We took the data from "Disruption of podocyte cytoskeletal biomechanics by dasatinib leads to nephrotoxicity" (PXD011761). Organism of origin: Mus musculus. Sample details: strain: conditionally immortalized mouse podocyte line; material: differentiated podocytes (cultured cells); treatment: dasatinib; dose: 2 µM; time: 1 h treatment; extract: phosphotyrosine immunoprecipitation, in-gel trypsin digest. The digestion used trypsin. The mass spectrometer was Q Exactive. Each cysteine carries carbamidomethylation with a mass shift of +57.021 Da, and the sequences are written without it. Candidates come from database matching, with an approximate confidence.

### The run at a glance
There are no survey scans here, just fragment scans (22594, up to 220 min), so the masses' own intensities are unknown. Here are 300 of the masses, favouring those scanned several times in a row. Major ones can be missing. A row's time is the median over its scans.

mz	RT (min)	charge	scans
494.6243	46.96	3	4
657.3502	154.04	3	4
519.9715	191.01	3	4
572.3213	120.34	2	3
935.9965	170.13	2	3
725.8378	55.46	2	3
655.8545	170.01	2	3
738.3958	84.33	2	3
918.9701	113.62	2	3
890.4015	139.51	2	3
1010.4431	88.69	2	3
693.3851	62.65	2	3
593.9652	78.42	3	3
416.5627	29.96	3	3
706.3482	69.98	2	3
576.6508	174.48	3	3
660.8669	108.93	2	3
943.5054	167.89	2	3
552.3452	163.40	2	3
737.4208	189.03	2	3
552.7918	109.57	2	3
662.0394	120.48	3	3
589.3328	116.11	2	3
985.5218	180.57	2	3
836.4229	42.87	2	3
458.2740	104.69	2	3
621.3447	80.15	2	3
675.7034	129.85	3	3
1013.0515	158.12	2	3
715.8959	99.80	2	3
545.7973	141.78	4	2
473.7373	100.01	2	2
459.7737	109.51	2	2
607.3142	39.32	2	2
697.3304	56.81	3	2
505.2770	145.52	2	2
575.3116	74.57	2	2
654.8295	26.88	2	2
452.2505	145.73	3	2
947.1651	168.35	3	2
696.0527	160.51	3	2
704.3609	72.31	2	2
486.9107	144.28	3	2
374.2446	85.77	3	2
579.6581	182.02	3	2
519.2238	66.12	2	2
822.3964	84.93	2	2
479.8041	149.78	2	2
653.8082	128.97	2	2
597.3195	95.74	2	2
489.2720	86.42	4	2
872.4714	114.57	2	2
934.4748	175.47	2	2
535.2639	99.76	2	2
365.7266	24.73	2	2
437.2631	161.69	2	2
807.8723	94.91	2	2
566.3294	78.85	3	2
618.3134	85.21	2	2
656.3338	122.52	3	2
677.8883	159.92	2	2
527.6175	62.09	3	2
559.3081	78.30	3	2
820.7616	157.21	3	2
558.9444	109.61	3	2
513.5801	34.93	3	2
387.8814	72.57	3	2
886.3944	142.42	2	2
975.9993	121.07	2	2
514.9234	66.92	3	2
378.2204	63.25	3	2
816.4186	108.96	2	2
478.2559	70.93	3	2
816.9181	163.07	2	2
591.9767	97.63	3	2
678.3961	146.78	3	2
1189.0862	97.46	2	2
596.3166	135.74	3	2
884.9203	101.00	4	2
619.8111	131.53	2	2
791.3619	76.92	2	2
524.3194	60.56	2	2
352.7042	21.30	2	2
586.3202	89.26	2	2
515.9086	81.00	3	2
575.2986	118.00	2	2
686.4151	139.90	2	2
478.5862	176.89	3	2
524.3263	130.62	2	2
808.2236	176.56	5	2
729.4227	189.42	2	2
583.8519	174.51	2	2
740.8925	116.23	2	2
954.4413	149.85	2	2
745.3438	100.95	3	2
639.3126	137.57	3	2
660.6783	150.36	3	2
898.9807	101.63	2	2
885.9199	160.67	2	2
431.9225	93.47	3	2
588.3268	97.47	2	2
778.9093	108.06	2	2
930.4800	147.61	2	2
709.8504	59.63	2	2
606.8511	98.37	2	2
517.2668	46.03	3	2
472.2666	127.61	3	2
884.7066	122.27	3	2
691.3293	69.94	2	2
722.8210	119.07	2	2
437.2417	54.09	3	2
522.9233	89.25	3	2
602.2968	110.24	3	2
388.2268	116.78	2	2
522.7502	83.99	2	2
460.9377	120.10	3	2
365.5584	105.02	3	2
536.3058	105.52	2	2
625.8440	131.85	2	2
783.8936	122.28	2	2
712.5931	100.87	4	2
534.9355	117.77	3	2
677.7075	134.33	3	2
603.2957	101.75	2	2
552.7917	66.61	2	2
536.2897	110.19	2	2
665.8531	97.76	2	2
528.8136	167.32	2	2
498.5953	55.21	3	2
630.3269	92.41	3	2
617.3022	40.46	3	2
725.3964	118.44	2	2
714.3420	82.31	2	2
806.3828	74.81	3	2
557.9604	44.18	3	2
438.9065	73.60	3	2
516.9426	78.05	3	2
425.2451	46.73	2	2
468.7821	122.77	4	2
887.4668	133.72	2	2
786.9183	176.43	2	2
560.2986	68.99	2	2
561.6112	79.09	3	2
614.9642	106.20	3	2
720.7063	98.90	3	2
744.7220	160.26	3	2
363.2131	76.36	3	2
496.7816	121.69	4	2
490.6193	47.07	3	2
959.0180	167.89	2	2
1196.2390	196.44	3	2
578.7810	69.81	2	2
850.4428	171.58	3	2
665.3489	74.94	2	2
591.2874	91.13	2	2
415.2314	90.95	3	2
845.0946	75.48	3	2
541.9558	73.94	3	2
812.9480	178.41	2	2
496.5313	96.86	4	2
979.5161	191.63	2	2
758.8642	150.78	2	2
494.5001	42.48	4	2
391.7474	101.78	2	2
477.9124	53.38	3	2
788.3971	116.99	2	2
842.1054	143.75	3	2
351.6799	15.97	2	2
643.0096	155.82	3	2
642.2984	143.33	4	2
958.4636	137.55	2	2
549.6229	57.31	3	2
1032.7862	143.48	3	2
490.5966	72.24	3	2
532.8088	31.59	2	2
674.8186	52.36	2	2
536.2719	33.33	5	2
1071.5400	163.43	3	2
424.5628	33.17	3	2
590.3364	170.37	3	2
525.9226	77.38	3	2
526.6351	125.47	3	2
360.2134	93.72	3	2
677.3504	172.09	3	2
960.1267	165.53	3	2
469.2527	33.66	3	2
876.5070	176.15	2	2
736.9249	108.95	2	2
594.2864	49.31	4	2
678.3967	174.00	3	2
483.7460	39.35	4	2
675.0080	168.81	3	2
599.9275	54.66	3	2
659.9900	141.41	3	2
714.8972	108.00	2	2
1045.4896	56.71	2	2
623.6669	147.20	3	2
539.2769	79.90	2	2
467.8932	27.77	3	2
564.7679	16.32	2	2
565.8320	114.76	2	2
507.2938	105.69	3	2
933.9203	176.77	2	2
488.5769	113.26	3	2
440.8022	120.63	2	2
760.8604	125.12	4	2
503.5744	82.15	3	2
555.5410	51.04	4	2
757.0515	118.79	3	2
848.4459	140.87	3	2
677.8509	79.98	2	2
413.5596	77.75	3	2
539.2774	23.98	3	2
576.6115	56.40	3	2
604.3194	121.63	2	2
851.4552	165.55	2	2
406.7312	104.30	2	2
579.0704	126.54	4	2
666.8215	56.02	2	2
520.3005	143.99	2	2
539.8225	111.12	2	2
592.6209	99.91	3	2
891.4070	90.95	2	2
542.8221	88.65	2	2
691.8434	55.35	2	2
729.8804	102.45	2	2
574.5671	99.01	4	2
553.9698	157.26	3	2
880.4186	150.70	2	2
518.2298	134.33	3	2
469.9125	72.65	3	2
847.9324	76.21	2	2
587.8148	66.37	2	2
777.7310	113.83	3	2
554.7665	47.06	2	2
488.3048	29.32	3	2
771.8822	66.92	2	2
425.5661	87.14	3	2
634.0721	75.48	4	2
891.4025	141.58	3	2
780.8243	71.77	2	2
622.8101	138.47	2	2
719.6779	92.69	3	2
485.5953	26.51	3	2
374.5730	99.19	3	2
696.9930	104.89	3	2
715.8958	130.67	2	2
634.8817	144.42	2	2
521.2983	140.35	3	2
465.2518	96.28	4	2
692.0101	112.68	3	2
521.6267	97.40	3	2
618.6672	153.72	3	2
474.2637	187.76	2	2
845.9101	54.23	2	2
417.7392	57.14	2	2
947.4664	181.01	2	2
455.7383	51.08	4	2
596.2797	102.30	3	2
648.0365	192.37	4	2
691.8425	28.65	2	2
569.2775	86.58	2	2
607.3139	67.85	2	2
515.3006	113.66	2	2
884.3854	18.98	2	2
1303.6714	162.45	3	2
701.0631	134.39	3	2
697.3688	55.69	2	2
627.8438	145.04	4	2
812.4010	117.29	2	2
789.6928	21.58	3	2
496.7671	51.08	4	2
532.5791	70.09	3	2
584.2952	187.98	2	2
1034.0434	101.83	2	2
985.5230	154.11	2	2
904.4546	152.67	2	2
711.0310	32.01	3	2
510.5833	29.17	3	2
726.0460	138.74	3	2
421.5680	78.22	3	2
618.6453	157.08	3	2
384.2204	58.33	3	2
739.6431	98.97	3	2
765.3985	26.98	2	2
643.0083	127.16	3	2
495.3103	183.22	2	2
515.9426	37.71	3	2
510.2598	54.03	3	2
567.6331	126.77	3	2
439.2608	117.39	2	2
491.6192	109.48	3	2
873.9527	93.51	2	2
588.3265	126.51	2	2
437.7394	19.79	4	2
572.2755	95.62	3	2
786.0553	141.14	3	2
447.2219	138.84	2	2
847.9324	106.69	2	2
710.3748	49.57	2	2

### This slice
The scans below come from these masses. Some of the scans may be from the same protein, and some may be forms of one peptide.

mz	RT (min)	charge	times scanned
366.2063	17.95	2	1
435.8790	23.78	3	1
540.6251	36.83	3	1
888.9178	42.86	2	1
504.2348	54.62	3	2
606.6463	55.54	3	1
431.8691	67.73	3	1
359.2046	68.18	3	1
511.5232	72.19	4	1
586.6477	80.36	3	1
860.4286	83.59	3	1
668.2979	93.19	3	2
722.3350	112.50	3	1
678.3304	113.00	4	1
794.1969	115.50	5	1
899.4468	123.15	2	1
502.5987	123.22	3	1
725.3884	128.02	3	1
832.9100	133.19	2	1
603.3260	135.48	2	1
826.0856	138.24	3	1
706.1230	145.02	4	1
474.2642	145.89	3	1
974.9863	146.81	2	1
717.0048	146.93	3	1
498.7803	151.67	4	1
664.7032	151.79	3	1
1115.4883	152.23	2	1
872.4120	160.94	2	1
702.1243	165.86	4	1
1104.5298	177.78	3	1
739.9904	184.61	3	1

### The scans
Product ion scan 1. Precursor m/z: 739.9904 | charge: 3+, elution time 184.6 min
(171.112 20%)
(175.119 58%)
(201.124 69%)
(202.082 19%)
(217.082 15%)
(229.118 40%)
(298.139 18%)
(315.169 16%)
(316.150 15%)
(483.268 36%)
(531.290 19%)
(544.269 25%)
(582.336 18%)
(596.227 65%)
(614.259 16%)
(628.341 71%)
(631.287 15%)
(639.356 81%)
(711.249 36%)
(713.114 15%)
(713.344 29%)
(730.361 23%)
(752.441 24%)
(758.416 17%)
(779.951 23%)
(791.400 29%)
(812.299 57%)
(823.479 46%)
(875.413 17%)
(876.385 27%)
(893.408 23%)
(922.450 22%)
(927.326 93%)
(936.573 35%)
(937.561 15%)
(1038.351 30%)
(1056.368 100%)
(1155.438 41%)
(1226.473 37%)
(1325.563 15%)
Proposed peptides:
- NSLGQMVYVAVEDTDCCTR: almost certain, 99%
Annotated peaks: 171.112 internal-LG, 175.119 y1, 201.124 internal-SL, 202.082 b2, 217.082 internal-DT, 298.139 b3-NH3, 315.169 b3, 596.227 y4, 614.259 b6-NH3, 631.287 b6, 711.249 y5, 730.361 b7, 812.299 y6, 875.413 b8-H2O, 876.385 b8-NH3, 893.408 b8, 927.326 y7, 1038.351 y8-H2O, 1056.368 y8, 1155.438 y9, 1226.473 y10, 1325.563 y11
Another precursor seems to contribute: DLYANTVLSGGTTMYPGIADR [z=3] - 229.118 b2, 531.290 y5, 628.341 y6, 791.400 y7, 922.450 y8

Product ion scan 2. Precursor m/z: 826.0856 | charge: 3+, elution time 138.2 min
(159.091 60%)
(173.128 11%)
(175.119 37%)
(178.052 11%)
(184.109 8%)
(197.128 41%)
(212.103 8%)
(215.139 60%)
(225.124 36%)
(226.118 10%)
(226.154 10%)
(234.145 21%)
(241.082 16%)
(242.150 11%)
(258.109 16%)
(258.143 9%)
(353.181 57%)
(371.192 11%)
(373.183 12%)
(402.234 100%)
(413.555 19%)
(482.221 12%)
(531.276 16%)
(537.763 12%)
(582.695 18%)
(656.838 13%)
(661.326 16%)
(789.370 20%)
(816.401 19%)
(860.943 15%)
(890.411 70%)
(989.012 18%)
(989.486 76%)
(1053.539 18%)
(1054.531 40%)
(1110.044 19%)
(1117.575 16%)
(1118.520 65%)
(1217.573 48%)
Proposed peptides:
- ELQESGLIFNKVEVTEEEPASK: almost certain, 99%
Annotated peaks: 215.139 a2, 225.124 b2-H2O, 234.145 y2, 242.150 internal-LQ, 258.109 internal-QE, 258.143 internal-SGL, 353.181 b3-H2O, 371.192 b3, 402.234 y4, 482.221 b4-H2O, 531.276 y5, 789.370 y7, 890.411 y8, 989.012 y18++, 989.486 y9, 1053.539 y19++, 1117.575 y20++, 1118.520 y10, 1217.573 y11

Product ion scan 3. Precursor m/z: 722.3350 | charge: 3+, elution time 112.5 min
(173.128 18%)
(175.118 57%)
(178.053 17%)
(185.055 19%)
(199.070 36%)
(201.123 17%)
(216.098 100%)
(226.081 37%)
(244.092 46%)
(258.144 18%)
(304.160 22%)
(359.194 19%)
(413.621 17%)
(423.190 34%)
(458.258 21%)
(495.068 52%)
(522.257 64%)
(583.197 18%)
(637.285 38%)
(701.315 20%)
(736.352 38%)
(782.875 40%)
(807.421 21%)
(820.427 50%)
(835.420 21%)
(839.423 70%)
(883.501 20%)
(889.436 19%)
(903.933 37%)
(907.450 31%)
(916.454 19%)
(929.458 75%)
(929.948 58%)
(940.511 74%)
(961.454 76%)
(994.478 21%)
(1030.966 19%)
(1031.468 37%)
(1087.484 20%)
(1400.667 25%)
Proposed peptides:
- NEDELELRESDVVDVM(ox)EK: almost certain, 99%
Annotated peaks: 216.098 a2, 226.081 b2-H2O, 244.092 b2, 258.144 y2-H2O, 359.194 y3-CH4SO, 423.190 y3, 458.258 y4-CH4SO, 522.257 y4, 637.285 y5, 736.352 y6, 782.875 y13++, 807.421 y14-CH4SO++, 835.420 y7, 839.423 y14++, 903.933 y15++, 929.458 y16-CH4SO++, 961.454 y16++

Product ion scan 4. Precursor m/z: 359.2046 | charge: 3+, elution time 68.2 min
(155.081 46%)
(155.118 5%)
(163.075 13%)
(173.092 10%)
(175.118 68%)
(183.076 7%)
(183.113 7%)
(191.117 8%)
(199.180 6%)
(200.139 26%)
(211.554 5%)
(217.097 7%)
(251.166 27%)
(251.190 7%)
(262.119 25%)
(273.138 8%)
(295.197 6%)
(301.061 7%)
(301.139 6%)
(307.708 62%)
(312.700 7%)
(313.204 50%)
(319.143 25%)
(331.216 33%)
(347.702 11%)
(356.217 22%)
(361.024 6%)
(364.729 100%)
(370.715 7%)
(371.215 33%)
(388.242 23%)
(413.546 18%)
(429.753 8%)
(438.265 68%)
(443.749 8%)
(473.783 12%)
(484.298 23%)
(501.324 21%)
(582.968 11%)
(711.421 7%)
Proposed peptides:
- EAFNIIGRR: almost certain, 99%
Annotated peaks: 173.092 a2, 175.118 y1, 183.076 b2-H2O, 251.166 y4++, 262.119 internal-FN, 307.708 y5++, 331.216 y2, 356.217 y6-NH3++, 364.729 y6++, 371.215 y3-NH3, 388.242 y3, 429.753 y7-NH3++, 438.265 y7++, 473.783 y8++, 484.298 y4-NH3, 501.324 y4, 711.421 y6-NH3

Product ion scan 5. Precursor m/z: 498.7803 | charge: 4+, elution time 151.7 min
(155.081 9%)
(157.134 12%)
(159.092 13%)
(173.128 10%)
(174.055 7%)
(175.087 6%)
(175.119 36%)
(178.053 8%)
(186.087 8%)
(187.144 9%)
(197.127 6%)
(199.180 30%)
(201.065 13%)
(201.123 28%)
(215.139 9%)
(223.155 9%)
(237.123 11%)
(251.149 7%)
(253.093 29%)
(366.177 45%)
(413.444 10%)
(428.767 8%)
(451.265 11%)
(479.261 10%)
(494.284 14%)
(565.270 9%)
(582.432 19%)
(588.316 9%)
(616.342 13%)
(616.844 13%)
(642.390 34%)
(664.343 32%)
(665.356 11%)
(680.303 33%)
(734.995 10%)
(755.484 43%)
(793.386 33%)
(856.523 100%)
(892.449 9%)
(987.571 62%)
Proposed peptides:
- ILDHLGQEVMTLERPLK: highly likely, 90%
Annotated peaks: 199.180 a2, 366.177 internal-LDH, 428.767 y7++, 451.265 a4, 479.261 b4, 494.284 y8++, 642.390 y5, 755.484 y6, 856.523 y7, 987.571 y8

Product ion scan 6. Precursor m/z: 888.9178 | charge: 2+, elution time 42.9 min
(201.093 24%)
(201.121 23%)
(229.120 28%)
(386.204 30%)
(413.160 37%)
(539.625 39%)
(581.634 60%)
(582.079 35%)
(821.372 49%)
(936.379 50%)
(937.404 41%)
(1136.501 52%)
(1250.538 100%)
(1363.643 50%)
Proposed peptides:
- VENALNSIDSESNQEK: highly likely, 90%
Annotated peaks: 201.121 a2, 229.120 b2, 386.204 y3-H2O, 821.372 y7, 936.379 y8, 1136.501 y10, 1250.538 y11, 1363.643 y12

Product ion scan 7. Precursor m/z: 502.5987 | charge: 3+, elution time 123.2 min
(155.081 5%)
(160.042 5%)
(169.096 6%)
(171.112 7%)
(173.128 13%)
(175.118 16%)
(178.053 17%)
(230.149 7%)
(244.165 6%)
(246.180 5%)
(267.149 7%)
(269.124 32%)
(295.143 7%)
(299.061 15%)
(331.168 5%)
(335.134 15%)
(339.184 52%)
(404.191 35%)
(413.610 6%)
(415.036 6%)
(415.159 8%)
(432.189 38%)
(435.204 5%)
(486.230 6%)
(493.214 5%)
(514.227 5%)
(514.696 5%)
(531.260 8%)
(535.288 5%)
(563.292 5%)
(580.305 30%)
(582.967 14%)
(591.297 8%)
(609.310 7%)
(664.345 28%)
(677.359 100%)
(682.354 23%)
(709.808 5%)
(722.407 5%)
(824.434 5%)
Proposed peptides:
- TKFFGTFPGNYVK: highly likely, 90%
Annotated peaks: 155.081 internal-PG, 230.149 b2, 246.180 y2, 267.149 internal-FF-CO, 269.124 internal-PGN, 295.143 internal-FF, 335.134 internal-GNY, 339.184 y6++, 432.189 internal-PGNY, 563.292 b5-H2O, 580.305 y5, 664.345 b6-H2O, 677.359 y6, 682.354 b6, 824.434 y7

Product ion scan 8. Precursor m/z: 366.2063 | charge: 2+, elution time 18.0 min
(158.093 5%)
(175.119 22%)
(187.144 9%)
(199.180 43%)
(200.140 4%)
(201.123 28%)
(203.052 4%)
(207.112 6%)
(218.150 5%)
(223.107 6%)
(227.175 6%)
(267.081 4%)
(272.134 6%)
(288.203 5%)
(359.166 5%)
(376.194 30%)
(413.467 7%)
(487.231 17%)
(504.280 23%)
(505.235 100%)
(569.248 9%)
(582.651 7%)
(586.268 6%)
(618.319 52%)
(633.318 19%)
Proposed peptides:
- ILEGGSR: highly likely, 95%
Annotated peaks: 158.093 y1-NH3, 175.119 y1, 199.180 a2, 227.175 b2, 359.166 y4-NH3, 376.194 y4, 487.231 y5-H2O, 505.235 y5, 618.319 y6

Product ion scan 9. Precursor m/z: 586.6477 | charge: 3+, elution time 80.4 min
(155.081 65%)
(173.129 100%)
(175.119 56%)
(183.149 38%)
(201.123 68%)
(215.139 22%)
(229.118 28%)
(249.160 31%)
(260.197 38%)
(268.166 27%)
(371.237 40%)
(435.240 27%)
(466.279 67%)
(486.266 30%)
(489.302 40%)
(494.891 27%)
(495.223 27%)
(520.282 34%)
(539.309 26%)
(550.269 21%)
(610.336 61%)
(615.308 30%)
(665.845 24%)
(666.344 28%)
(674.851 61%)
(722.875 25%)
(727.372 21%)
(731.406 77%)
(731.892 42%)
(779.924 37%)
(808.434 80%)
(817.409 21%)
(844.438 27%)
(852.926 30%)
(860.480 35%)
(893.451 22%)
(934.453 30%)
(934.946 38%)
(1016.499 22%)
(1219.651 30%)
Proposed peptides:
- AAGPLESSGKEEITQLK: almost certain, 99%
Annotated peaks: 260.197 y2, 268.166 internal-GPL, 486.266 y8-NH3++, 489.302 y4, 520.282 y14+++, 610.336 y11++, 665.845 y12-H2O++, 666.344 y12-NH3++, 674.851 y12++, 722.875 y13-NH3++, 731.406 y13++, 779.924 y14++, 808.434 y15++, 860.480 y7, 1219.651 y11

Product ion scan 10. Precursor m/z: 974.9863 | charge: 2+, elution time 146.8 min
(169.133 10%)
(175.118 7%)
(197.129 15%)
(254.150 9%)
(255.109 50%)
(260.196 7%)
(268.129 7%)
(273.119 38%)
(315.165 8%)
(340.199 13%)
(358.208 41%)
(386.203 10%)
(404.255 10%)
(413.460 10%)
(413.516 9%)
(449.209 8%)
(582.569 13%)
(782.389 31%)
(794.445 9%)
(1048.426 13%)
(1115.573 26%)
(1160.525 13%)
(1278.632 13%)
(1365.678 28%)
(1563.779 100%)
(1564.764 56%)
Proposed peptides:
- GASGIPTSYSAYYNISVAK: highly likely, 90%
Annotated peaks: 255.109 b4-H2O, 273.119 b4, 315.165 internal-NIS, 358.208 a5, 386.203 b5, 404.255 y4, 782.389 y14++, 794.445 y7, 1115.573 y10, 1278.632 y11, 1365.678 y12, 1563.779 y14

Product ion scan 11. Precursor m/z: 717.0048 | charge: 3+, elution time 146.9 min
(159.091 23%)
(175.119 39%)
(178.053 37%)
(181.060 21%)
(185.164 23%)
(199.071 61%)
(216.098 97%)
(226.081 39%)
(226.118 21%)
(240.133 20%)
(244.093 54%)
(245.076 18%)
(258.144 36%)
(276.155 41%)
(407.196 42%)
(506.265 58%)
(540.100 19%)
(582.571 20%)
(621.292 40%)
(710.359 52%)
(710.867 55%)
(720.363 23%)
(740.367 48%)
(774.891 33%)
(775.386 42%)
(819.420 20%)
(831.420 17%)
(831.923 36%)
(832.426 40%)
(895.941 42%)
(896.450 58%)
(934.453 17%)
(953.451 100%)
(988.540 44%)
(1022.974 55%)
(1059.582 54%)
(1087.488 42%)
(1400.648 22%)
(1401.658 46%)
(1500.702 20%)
Compared with scan 3, this peptide measures about 15.99 Da lighter. The peaks in common include scan 3's b2. Shifted by that mass: scan 3's y3 to 407.196, y4 to 506.265, y5 to 621.292, y6 to 720.363, y7 to 819.420.
Proposed peptides:
- NEDELELRESDVVDVMEK: almost certain, 99%
Annotated peaks: 216.098 a2, 226.081 b2-H2O, 244.093 b2, 245.076 internal-ED, 258.144 y2-H2O, 276.155 y2, 407.196 y3, 506.265 y4, 621.292 y5, 710.359 y12++, 720.363 y6, 774.891 y13++, 775.386 y13++ iso1, 819.420 y7, 831.420 y14++, 895.941 y15++, 896.450 y15++ iso1, 934.453 y8, 953.451 y16++

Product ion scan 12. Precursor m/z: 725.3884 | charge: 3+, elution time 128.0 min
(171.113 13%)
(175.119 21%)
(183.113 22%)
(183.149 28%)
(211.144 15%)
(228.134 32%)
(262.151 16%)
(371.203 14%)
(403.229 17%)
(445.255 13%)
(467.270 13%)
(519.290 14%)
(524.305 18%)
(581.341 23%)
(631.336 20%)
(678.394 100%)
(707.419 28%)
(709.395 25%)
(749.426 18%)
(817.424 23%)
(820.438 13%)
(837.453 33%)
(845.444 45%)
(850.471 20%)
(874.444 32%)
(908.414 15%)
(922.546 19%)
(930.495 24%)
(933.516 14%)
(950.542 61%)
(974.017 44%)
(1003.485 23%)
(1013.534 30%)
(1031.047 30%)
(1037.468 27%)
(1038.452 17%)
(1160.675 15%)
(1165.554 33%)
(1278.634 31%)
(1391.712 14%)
Proposed peptides:
- LNSGLGQLILKEEMEKESR: almost certain, 99%
Annotated peaks: 175.119 y1, 228.134 b2, 262.151 y2, 519.290 y4, 845.444 y14++, 908.414 y7, 930.495 y16++, 974.017 y17++, 1031.047 y18++, 1037.468 y8, 1165.554 y9, 1278.634 y10, 1391.712 y11
Another precursor seems to contribute: QLVRPDQLPIYTAPPLHSK [z=3] - 371.203 y3, 581.341 y5, 678.394 y6, 709.395 b6, 749.426 y7, 837.453 b7, 950.542 b8, 1160.675 b10

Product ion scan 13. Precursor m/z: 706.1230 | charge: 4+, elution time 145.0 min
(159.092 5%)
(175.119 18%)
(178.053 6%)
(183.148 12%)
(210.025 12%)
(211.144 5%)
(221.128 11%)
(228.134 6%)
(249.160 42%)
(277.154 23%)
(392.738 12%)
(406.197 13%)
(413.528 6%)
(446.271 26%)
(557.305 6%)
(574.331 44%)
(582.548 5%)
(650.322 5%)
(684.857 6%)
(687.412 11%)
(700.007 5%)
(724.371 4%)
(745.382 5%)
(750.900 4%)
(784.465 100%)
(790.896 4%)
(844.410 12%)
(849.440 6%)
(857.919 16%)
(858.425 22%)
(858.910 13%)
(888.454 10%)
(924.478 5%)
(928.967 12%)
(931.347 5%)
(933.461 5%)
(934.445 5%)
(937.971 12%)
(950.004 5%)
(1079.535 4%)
Proposed peptides:
- YLEVQYKPQVHIQM(ox)TYPLQGLTR: highly likely, 90%
Annotated peaks: 175.119 y1, 183.148 internal-PL-CO, 211.144 internal-PL, 228.134 internal-VQ, 249.160 a2, 277.154 b2, 392.738 y7++, 406.197 b3, 446.271 y4, 557.305 y5-NH3, 574.331 y5, 684.857 b11-NH3++, 687.412 y6, 784.465 y7, 849.440 b21+++, 924.478 b7, 928.967 b15-H2O++, 937.971 b15++

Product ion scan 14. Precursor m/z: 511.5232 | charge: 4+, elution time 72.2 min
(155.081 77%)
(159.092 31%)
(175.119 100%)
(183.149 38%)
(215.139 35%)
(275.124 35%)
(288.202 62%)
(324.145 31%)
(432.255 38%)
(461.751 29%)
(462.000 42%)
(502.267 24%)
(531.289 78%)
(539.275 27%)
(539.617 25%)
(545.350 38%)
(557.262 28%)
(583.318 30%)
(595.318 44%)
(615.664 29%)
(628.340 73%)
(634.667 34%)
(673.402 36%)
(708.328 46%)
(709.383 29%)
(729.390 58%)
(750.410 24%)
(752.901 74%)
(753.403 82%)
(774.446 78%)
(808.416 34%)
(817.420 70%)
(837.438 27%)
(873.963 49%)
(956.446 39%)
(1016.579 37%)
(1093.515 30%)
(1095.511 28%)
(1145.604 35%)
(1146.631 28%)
Relative to scan 9, the neutral mass is about 285.14 Da heavier. Moved by the same mass, divided by the ion's charge: that scan's y4 to 774.446 (y6 here), y7 to 1145.604 (y9 here), y11++ to 752.901 (y13++ here), y12++ to 817.420 (y14++ here), y13++ to 873.963 (y15++ here).
Proposed peptides:
- AAGPLESSGKEEITQLKER: almost certain, 99%
Annotated peaks: 175.119 y1, 432.255 y3, 461.751 y16++++, 462.000 y16++++ iso1, 502.267 y13+++, 539.275 b6, 673.402 y5, 709.383 y12++, 752.901 y13++, 753.403 y13++ iso1, 774.446 y6, 808.416 y14-H2O++, 817.420 y14++, 873.963 y15++, 1016.579 y8, 1145.604 y9

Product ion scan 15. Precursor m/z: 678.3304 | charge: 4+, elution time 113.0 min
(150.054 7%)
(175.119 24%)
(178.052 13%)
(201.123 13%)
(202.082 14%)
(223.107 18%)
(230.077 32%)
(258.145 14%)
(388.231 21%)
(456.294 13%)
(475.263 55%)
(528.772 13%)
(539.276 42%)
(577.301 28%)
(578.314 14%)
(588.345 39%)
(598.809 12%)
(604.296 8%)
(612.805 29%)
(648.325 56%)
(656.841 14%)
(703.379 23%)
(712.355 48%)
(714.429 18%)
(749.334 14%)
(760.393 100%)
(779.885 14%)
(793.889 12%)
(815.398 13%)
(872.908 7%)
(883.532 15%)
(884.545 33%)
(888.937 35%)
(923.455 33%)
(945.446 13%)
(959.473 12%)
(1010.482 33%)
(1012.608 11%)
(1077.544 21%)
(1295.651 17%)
Proposed peptides:
- NGLHRPVSTDFAQYNSYGDISGGVR: almost certain, 99%
Annotated peaks: 175.119 y1, 201.123 internal-IS, 202.082 internal-NS, 258.145 internal-ISG, 388.231 y4, 475.263 y5, 539.276 b10++, 578.314 b5, 588.345 y6, 604.296 b11-NH3++, 612.805 b11++, 648.325 b12++, 703.379 y7, 712.355 b13++, 760.393 y8, 793.889 b14++, 923.455 y9, 1010.482 y10, 1077.544 b10, 1295.651 b12

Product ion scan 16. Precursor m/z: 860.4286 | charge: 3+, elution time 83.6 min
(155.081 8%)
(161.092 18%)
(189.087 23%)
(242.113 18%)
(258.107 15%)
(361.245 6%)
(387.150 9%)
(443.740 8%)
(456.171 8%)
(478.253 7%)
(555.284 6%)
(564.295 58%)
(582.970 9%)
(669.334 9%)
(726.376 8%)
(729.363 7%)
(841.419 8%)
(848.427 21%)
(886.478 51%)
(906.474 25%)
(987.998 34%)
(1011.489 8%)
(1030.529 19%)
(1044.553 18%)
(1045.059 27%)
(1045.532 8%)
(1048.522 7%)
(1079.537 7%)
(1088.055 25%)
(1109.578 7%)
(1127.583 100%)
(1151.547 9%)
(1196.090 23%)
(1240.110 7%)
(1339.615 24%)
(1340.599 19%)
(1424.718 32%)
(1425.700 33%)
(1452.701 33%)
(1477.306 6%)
Proposed peptides:
- TSSESIYSRPGSSIPGSPGHTIYAK: highly likely, 90%
Annotated peaks: 155.081 internal-PG, 161.092 a2, 189.087 b2, 242.113 internal-PGS, 258.107 b3-H2O, 387.150 b4-H2O, 443.740 y8++, 478.253 y9-H2O++, 555.284 y11-H2O++, 564.295 y11++, 669.334 internal-PGHTIY, 886.478 y8, 906.474 y18++, 987.998 y19++, 1011.489 b9, 1030.529 y10, 1044.553 y20++, 1045.059 y20++ iso1, 1079.537 y21-NH3++, 1088.055 y21++, 1109.578 y11-H2O, 1127.583 y11, 1196.090 y23++, 1339.615 b13, 1452.701 b14

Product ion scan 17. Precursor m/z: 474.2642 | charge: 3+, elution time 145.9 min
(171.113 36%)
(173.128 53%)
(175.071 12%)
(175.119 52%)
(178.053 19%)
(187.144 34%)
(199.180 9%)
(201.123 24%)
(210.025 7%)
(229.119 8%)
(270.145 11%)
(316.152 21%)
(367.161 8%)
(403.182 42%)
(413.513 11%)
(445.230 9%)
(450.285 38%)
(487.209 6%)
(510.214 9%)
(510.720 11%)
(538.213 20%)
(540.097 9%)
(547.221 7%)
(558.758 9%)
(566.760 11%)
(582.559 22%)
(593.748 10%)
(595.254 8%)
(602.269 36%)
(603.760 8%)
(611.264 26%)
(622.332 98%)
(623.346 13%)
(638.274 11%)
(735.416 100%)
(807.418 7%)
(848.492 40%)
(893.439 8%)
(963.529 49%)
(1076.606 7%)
Proposed peptides:
- AVSSLDILGDFKR: almost certain, 99%
Annotated peaks: 171.113 b2, 173.128 internal-SL-CO, 175.071 internal-SS, 175.119 y1, 201.123 internal-SL, 229.119 internal-LD, 316.152 internal-SLD, 403.182 internal-SSLD, 450.285 y3, 622.332 y5, 735.416 y6, 848.492 y7, 963.529 y8, 1076.606 y9

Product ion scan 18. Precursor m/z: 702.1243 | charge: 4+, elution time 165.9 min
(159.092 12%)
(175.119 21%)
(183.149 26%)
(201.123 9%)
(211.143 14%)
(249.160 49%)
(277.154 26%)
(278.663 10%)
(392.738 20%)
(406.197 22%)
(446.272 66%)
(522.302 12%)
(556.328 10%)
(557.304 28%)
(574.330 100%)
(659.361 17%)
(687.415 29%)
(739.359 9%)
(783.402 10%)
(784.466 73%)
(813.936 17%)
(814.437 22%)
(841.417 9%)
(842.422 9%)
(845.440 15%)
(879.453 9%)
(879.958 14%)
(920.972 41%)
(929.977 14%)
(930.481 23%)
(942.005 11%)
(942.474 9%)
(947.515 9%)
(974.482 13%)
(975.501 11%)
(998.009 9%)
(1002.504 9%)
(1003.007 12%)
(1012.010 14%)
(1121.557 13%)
Against scan 13, this peptide measures about 15.99 Da lighter. Recurring here: that scan's b2, b3, y1, y4, y5, y6, y7 and y7++. Shifted by that mass, divided by the ion's charge: that scan's b15++ to 929.977.
Proposed peptides:
- YLEVQYKPQVHIQMTYPLQGLTR: highly likely, 90%
Annotated peaks: 175.119 y1, 183.149 internal-PL-CO, 211.143 internal-PL, 249.160 a2, 277.154 b2, 278.663 y5-H2O++, 392.738 y7++, 406.197 b3, 446.272 y4, 557.304 y5-NH3, 574.330 y5, 687.415 y6, 784.466 y7, 813.936 b13++, 814.437 b13++ iso1, 879.453 b14++, 879.958 b14++ iso1, 920.972 b15-H2O++, 929.977 b15++, 930.481 b15++ iso1, 1002.504 b16-H2O++, 1003.007 b16-H2O++ iso1

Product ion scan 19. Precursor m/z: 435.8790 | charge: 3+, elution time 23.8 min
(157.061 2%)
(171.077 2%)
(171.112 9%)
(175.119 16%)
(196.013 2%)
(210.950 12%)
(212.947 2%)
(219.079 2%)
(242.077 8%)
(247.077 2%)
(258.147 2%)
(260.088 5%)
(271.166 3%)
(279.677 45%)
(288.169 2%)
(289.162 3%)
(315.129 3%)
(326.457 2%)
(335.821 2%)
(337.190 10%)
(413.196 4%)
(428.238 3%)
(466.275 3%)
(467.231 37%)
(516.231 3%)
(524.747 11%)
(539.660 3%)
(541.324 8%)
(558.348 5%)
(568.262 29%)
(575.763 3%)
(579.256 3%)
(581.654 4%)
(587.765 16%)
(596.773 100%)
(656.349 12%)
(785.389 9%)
Proposed peptides:
- LGADM(ox)EDLRNR: almost certain, 99%
Annotated peaks: 171.112 b2, 175.119 y1, 271.166 y4-NH3++, 279.677 y4++, 289.162 y2, 337.190 y5++, 428.238 y3-NH3, 541.324 y4-NH3, 558.348 y4, 568.262 y9++, 587.765 y10-H2O++, 596.773 y10++, 656.349 y5-NH3, 785.389 y6-NH3

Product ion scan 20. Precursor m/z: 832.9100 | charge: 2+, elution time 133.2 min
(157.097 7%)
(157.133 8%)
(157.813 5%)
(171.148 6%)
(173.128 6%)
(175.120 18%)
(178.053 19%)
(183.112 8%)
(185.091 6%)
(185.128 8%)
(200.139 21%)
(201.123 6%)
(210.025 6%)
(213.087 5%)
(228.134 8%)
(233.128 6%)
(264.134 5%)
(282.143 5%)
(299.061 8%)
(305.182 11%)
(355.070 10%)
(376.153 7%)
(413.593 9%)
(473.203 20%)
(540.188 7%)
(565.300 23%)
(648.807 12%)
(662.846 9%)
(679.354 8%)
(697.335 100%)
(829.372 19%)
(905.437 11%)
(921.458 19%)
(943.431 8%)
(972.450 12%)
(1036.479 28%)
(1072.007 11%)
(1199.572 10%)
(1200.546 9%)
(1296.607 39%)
Proposed peptides:
- ALSPPYDIENPYSAK: almost certain, 99%
Annotated peaks: 157.097 internal-SP-CO, 157.133 a2, 185.091 internal-SP, 185.128 b2, 200.139 y2-H2O, 201.123 y2-NH3, 264.134 internal-SPP-H2O, 282.143 internal-SPP, 305.182 y3, 376.153 internal-PYD, 473.203 internal-PPYD, 565.300 y5, 648.807 y11++, 679.354 y6, 697.335 y12++, 921.458 y8, 1036.479 y9, 1199.572 y10, 1296.607 y11

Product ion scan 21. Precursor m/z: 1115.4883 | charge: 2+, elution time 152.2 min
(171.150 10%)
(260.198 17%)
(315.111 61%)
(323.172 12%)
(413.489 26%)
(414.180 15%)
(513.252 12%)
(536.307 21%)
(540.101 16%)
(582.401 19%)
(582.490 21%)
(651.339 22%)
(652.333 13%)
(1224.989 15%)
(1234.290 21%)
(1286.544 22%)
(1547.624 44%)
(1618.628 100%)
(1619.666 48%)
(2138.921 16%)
Proposed peptides:
- VVGPCVACTCCSDIDFEIK: highly likely, 90%
Annotated peaks: 171.150 a2, 260.198 y2, 315.111 internal-GPC, 414.180 internal-VGPC, 513.252 b5, 536.307 y4, 651.339 y5, 1286.544 y10, 1547.624 y12

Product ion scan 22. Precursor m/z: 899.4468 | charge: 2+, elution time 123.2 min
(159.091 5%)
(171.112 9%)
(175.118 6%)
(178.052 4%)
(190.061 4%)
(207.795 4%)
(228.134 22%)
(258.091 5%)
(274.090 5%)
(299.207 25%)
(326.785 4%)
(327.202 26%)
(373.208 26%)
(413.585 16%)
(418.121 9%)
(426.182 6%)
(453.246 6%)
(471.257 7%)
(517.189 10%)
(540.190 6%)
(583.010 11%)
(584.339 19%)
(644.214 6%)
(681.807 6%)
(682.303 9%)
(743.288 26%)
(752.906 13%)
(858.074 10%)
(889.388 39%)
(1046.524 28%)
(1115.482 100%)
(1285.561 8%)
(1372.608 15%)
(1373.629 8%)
Proposed peptides:
- AVGVVSGIPEPCCVPEK: highly likely, 90%
Annotated peaks: 171.112 b2, 228.134 b3, 258.091 internal-PC, 299.207 a4, 327.202 b4, 373.208 y3, 418.121 internal-PCC, 517.189 internal-PCCV, 644.214 internal-PEPCC, 889.388 y7, 1115.482 y9, 1372.608 y12

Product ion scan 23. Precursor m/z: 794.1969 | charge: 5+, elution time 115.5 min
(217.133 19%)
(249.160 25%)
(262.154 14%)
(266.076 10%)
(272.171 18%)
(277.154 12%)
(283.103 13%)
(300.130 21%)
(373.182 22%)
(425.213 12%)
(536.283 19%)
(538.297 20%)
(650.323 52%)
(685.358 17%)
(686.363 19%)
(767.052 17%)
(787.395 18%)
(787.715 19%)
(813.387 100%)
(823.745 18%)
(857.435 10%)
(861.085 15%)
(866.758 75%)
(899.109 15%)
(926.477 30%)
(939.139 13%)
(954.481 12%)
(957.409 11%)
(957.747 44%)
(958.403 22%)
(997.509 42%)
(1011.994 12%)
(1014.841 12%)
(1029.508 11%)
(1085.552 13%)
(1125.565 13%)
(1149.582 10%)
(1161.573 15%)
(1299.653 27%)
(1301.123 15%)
Proposed peptides:
- IYTLSSNKPQRPGFSHENIQGGGEPFQALYNYTPR: highly likely, 90%
Annotated peaks: 249.160 a2, 272.171 y2, 277.154 b2, 300.130 internal-QGGG, 536.283 y4, 650.323 y5, 813.387 y6, 823.745 b23+++, 866.758 b24+++, 899.109 b25+++, 926.477 y7, 997.509 y8, 1085.552 b19++, 1125.565 y9, 1149.582 b20++

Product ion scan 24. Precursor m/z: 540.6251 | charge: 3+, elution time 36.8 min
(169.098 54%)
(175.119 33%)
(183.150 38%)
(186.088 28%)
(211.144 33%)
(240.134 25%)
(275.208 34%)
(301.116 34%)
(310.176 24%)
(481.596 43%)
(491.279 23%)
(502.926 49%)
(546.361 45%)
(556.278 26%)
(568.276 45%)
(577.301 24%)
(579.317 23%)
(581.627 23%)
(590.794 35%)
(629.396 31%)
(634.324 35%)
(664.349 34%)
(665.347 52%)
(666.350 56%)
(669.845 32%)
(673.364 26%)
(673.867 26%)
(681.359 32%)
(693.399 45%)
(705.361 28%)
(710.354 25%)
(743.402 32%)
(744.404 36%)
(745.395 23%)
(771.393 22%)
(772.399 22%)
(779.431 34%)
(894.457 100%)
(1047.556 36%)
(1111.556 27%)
Proposed peptides:
- LPAAGVGDM(ox)VM(ox)ATVKK: highly likely, 90%
Annotated peaks: 183.150 a2, 211.144 b2, 240.134 internal-PAA, 275.208 y2, 502.926 y15+++, 546.361 y5, 556.278 y10++, 629.396 y6-CH4SO, 634.324 y12++, 669.845 y13++, 673.364 y14-CH4SO++, 673.867 y14-CH4SO++ iso1, 681.359 b8, 693.399 y6, 705.361 y14++, 1047.556 y10-CH4SO, 1111.556 y10

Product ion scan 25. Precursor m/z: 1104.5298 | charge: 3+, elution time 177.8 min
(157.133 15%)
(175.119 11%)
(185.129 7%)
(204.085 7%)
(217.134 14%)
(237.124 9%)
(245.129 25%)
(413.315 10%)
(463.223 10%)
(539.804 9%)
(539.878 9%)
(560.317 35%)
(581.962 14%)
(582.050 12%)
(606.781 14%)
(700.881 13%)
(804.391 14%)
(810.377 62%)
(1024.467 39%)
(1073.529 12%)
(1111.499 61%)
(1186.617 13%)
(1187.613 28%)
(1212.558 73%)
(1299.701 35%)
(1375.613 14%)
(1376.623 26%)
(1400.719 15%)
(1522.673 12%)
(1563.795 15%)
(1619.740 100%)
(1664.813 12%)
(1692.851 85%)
Proposed peptides:
- AIYDIERPDLITYEPFYTSGYEDKQER: almost certain, 99%
Annotated peaks: 157.133 a2, 175.119 y1, 185.129 b2, 217.134 internal-PF-CO, 245.129 internal-PF, 463.223 b4, 560.317 y4, 606.781 y10++, 700.881 b12++, 804.391 y6, 810.377 y13++, 1024.467 y8, 1073.529 b9, 1111.499 y9, 1186.617 b10, 1212.558 y10, 1299.701 b11, 1375.613 y11, 1376.623 b23++, 1400.719 b12, 1522.673 y12, 1563.795 b13, 1619.740 y13, 1692.851 b14

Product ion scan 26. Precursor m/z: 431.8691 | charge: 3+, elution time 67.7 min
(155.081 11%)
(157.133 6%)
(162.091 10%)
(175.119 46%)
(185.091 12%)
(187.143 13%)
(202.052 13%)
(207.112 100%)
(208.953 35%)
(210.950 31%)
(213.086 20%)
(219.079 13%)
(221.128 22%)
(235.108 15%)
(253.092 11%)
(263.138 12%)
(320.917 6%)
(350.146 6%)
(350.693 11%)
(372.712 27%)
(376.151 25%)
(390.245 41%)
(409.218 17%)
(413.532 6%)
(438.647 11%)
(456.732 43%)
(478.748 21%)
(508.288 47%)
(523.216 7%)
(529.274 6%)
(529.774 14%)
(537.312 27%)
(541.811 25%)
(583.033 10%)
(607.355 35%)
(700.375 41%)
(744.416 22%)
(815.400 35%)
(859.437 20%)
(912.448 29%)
Proposed peptides:
- AM(ox)YPDYFSKR: almost certain, 99%
Annotated peaks: 155.081 b2-CH4SO, 175.119 y1, 219.079 b2, 350.693 y5++, 376.151 internal-YPD, 390.245 y3, 456.732 y7++, 523.216 internal-PDYF, 537.312 y4, 700.375 y5, 815.400 y6, 912.448 y7

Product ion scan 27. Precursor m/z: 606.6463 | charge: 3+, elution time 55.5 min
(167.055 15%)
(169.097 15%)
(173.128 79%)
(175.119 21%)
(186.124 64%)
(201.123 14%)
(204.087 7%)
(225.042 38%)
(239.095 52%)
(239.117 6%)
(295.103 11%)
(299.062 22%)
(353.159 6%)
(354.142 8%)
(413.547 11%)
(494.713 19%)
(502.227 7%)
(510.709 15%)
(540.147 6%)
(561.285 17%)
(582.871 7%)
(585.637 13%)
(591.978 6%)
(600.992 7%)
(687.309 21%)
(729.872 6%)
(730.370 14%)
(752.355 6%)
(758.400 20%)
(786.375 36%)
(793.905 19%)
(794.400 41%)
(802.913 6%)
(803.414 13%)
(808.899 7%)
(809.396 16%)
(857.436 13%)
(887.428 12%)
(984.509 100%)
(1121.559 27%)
Proposed peptides:
- NVQQNIHPENQELVR: highly likely, 90%
Annotated peaks: 175.119 y1, 186.124 a2, 561.285 y9++, 729.872 y12-H2O++, 730.370 y12-NH3++, 793.905 y13-H2O++, 794.400 y13-NH3++, 802.913 y13++, 984.509 y8, 1121.559 y9

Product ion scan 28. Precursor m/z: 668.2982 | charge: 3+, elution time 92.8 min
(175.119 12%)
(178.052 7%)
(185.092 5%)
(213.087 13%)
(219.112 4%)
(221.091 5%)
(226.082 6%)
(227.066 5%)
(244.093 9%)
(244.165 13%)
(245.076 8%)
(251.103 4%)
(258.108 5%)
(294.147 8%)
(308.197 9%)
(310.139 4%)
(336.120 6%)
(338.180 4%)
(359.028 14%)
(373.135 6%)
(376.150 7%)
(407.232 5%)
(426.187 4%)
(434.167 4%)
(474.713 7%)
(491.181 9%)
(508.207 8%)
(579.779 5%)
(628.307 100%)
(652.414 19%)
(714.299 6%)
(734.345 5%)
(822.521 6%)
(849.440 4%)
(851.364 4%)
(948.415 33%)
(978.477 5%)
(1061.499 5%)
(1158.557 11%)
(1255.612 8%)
Proposed peptides:
- GAEDYPDPPLPHSYSSDR: almost certain, 99%
Annotated peaks: 175.119 y1, 185.092 internal-PD-CO, 213.087 internal-PD, 227.066 internal-ED-H2O, 245.076 internal-ED, 251.103 internal-SY, 258.108 b3, 308.197 internal-PPL, 310.139 internal-PDP, 373.135 b4, 376.150 internal-DYP, 426.187 y7++, 474.713 y8++, 579.779 y10++, 628.307 y11++, 714.299 y6, 734.345 y13++, 851.364 y7, 948.415 y8, 1061.499 y9, 1158.557 y10, 1255.612 y11

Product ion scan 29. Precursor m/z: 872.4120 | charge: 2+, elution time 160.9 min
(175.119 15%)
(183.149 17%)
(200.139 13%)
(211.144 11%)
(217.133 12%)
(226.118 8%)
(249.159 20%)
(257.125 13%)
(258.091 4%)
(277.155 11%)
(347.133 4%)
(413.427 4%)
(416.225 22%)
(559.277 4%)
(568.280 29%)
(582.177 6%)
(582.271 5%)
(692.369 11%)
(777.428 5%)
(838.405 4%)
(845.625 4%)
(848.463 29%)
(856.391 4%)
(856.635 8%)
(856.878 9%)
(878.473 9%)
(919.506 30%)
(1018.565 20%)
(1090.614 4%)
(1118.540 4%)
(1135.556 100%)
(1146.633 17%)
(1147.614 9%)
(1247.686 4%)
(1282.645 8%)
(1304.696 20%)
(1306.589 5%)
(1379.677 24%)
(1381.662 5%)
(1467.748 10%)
Proposed peptides:
- YSNPFPCTGGEVIFR: highly likely, 90%
Annotated peaks: 175.119 y1, 347.133 b3-H2O, 559.277 y10-H2O++, 568.280 y10++, 777.428 y7, 878.473 y8, 1118.540 y10-NH3, 1135.556 y10, 1379.677 y12
Another precursor seems to contribute: YLYGTGAVAGVYLPGSR [z=2] - 277.155 b2, 416.225 y4, 692.369 y6, 848.463 y8, 919.506 y9, 1018.565 y10, 1146.633 y12, 1304.696 y14

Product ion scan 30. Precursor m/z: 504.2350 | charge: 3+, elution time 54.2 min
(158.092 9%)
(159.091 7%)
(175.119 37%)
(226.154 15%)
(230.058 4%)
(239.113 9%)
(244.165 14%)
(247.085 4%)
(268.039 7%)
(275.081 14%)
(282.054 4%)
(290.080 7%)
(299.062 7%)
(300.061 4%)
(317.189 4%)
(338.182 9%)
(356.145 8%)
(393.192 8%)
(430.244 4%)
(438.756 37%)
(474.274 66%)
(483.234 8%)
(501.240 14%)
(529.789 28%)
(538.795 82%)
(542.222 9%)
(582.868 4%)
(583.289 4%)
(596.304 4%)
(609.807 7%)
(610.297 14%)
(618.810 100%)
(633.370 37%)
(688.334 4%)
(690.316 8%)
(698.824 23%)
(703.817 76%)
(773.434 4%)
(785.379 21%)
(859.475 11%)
Proposed peptides:
- NCCEASRPFTLR: almost certain, 99%
Annotated peaks: 158.092 y1-NH3, 175.119 y1, 247.085 a2, 275.081 b2, 290.080 internal-CE, 317.189 y5++, 430.244 y7-NH3++, 438.756 y7++, 474.274 y8++, 529.789 y9-H2O++, 538.795 y9++, 609.807 y10-H2O++, 610.297 y10-NH3++, 618.810 y10++, 633.370 y5, 690.316 y11-NH3++, 698.824 y11++, 859.475 y7-NH3

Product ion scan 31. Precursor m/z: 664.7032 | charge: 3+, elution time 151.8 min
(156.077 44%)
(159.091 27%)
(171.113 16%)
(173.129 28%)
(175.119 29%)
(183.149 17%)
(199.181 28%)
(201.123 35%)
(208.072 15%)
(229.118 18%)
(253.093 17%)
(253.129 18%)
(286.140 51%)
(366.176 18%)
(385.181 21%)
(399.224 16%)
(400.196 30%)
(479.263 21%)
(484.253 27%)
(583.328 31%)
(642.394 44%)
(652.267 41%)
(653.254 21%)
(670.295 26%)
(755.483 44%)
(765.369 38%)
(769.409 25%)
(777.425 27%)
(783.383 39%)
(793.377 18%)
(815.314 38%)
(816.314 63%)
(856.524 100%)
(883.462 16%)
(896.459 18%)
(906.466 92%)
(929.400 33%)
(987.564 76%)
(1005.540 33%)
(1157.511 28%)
Same neutral mass as scan 5, in a different charge state and at about the same time. Shared peaks include that scan's b4, y5, y6, y7 and y8.
Proposed peptides:
- ILDHLGQEVMTLERPLK: almost certain, 99%
Annotated peaks: 199.181 a2, 366.176 internal-LDH, 479.263 b4, 642.394 y5, 755.483 y6, 777.425 b7, 856.524 y7, 883.462 y15++, 906.466 b8, 987.564 y8, 1005.540 b9

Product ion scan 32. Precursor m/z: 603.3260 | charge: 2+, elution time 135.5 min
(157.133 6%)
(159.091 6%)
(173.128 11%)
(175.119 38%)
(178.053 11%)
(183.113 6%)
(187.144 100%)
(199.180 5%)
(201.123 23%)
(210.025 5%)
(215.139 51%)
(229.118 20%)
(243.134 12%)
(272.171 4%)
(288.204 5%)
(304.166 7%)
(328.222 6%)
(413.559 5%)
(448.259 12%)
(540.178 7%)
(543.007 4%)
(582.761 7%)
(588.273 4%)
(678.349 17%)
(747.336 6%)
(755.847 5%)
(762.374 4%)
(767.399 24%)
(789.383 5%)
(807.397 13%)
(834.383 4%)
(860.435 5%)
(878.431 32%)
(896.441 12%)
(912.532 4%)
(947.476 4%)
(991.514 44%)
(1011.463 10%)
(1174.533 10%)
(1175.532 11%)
Proposed peptides:
- TILAETEGMLK: almost certain, 99%
Annotated peaks: 187.144 a2, 215.139 b2, 328.222 b3, 448.259 y4, 678.349 y6, 789.383 y7-H2O, 807.397 y7, 878.431 y8, 991.514 y9

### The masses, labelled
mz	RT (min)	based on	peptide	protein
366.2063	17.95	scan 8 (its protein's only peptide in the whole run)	ILEGGSR	Svil (rests on one peptide)
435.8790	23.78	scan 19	LGADM(ox)EDLRNR	Apoe
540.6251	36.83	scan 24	LPAAGVGDM(ox)VM(ox)ATVKK	Rpl23
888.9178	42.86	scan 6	VENALNSIDSESNQEK	Shroom4
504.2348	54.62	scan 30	NCCEASRPFTLR	Plscr2
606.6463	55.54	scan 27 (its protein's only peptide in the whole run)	NVQQNIHPENQELVR	Rnf170 (rests on one peptide)
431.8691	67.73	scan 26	AM(ox)YPDYFSKR	Ndufb9
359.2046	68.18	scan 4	EAFNIIGRR	Pigs
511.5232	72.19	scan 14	AAGPLESSGKEEITQLKER	Rrbp1
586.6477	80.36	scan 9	AAGPLESSGKEEITQLK	Rrbp1
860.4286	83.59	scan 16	TSSESIYSRPGSSIPGSPGHTIYAK	Ablim1
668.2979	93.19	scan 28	GAEDYPDPPLPHSYSSDR	Sorbs2
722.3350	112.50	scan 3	NEDELELRESDVVDVM(ox)EK	Sorbs2
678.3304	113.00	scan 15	NGLHRPVSTDFAQYNSYGDISGGVR	Ablim1
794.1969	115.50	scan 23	IYTLSSNKPQRPGFSHENIQGGGEPFQALYNYTPR	Sorbs2
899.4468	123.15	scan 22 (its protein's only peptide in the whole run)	AVGVVSGIPEPCCVPEK	Bmp3 (rests on one peptide)
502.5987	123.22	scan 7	TKFFGTFPGNYVK	Sorbs2
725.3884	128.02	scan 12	LNSGLGQLILKEEMEKESR	Ablim1
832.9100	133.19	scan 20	ALSPPYDIENPYSAK	Ntn4
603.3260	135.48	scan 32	TILAETEGMLK	Rrbp1
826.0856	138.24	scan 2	ELQESGLIFNKVEVTEEEPASK	Surf6
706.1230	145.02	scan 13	YLEVQYKPQVHIQM(ox)TYPLQGLTR	Cadm1
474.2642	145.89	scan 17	AVSSLDILGDFKR	Shroom4
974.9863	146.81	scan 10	GASGIPTSYSAYYNISVAK	Shroom4
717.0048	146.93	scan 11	NEDELELRESDVVDVMEK	Sorbs2
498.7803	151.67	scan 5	ILDHLGQEVMTLERPLK	Plscr2
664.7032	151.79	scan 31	ILDHLGQEVMTLERPLK	Plscr2
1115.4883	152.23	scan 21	VVGPCVACTCCSDIDFEIK	Plscr2
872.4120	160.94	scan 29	YSNPFPCTGGEVIFR	Ntn4
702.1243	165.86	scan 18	YLEVQYKPQVHIQMTYPLQGLTR	Cadm1
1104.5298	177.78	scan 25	AIYDIERPDLITYEPFYTSGYEDKQER	Ablim1
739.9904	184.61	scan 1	NSLGQMVYVAVEDTDCCTR	Plscr2

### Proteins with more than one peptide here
- Scans 1, 5, 21, 30 and 31: 4 peptides of Phospholipid scramblase 2 (Plscr2, Q9DCW2). These scans cover residues 131-178 and 228-246 of its 307 residues.
- Scans 3, 7, 11, 23 and 28: 4 peptides of Sorbin and SH3 domain-containing protein 2 (Sorbs2, Q3UTJ2). These scans cover residues 1083-1153 and 1166-1178 of its 1180 residues.
- Scans 6, 10 and 17: 3 peptides of Protein Shroom4 (Shroom4, Q1W617). These scans cover residues 1008-1020, 1247-1265 and 1371-1386 of its 1475 residues.
- Scans 9, 14 and 32: 3 peptides of Ribosome-binding protein 1 (Rrbp1, Q99PL5). These scans cover residues 1332-1342 and 1529-1547 of its 1605 residues.
- Scans 12, 15, 16 and 25: 4 peptides of Actin-binding LIM protein 1 (Ablim1, Q8K4G5). These scans cover residues 395-419, 438-464, 694-712 and 745-769 of its 861 residues.
- Scans 20 and 29: 2 peptides of Netrin-4 (Ntn4, Q9JI33). These scans cover residues 185-214 of its 628 residues.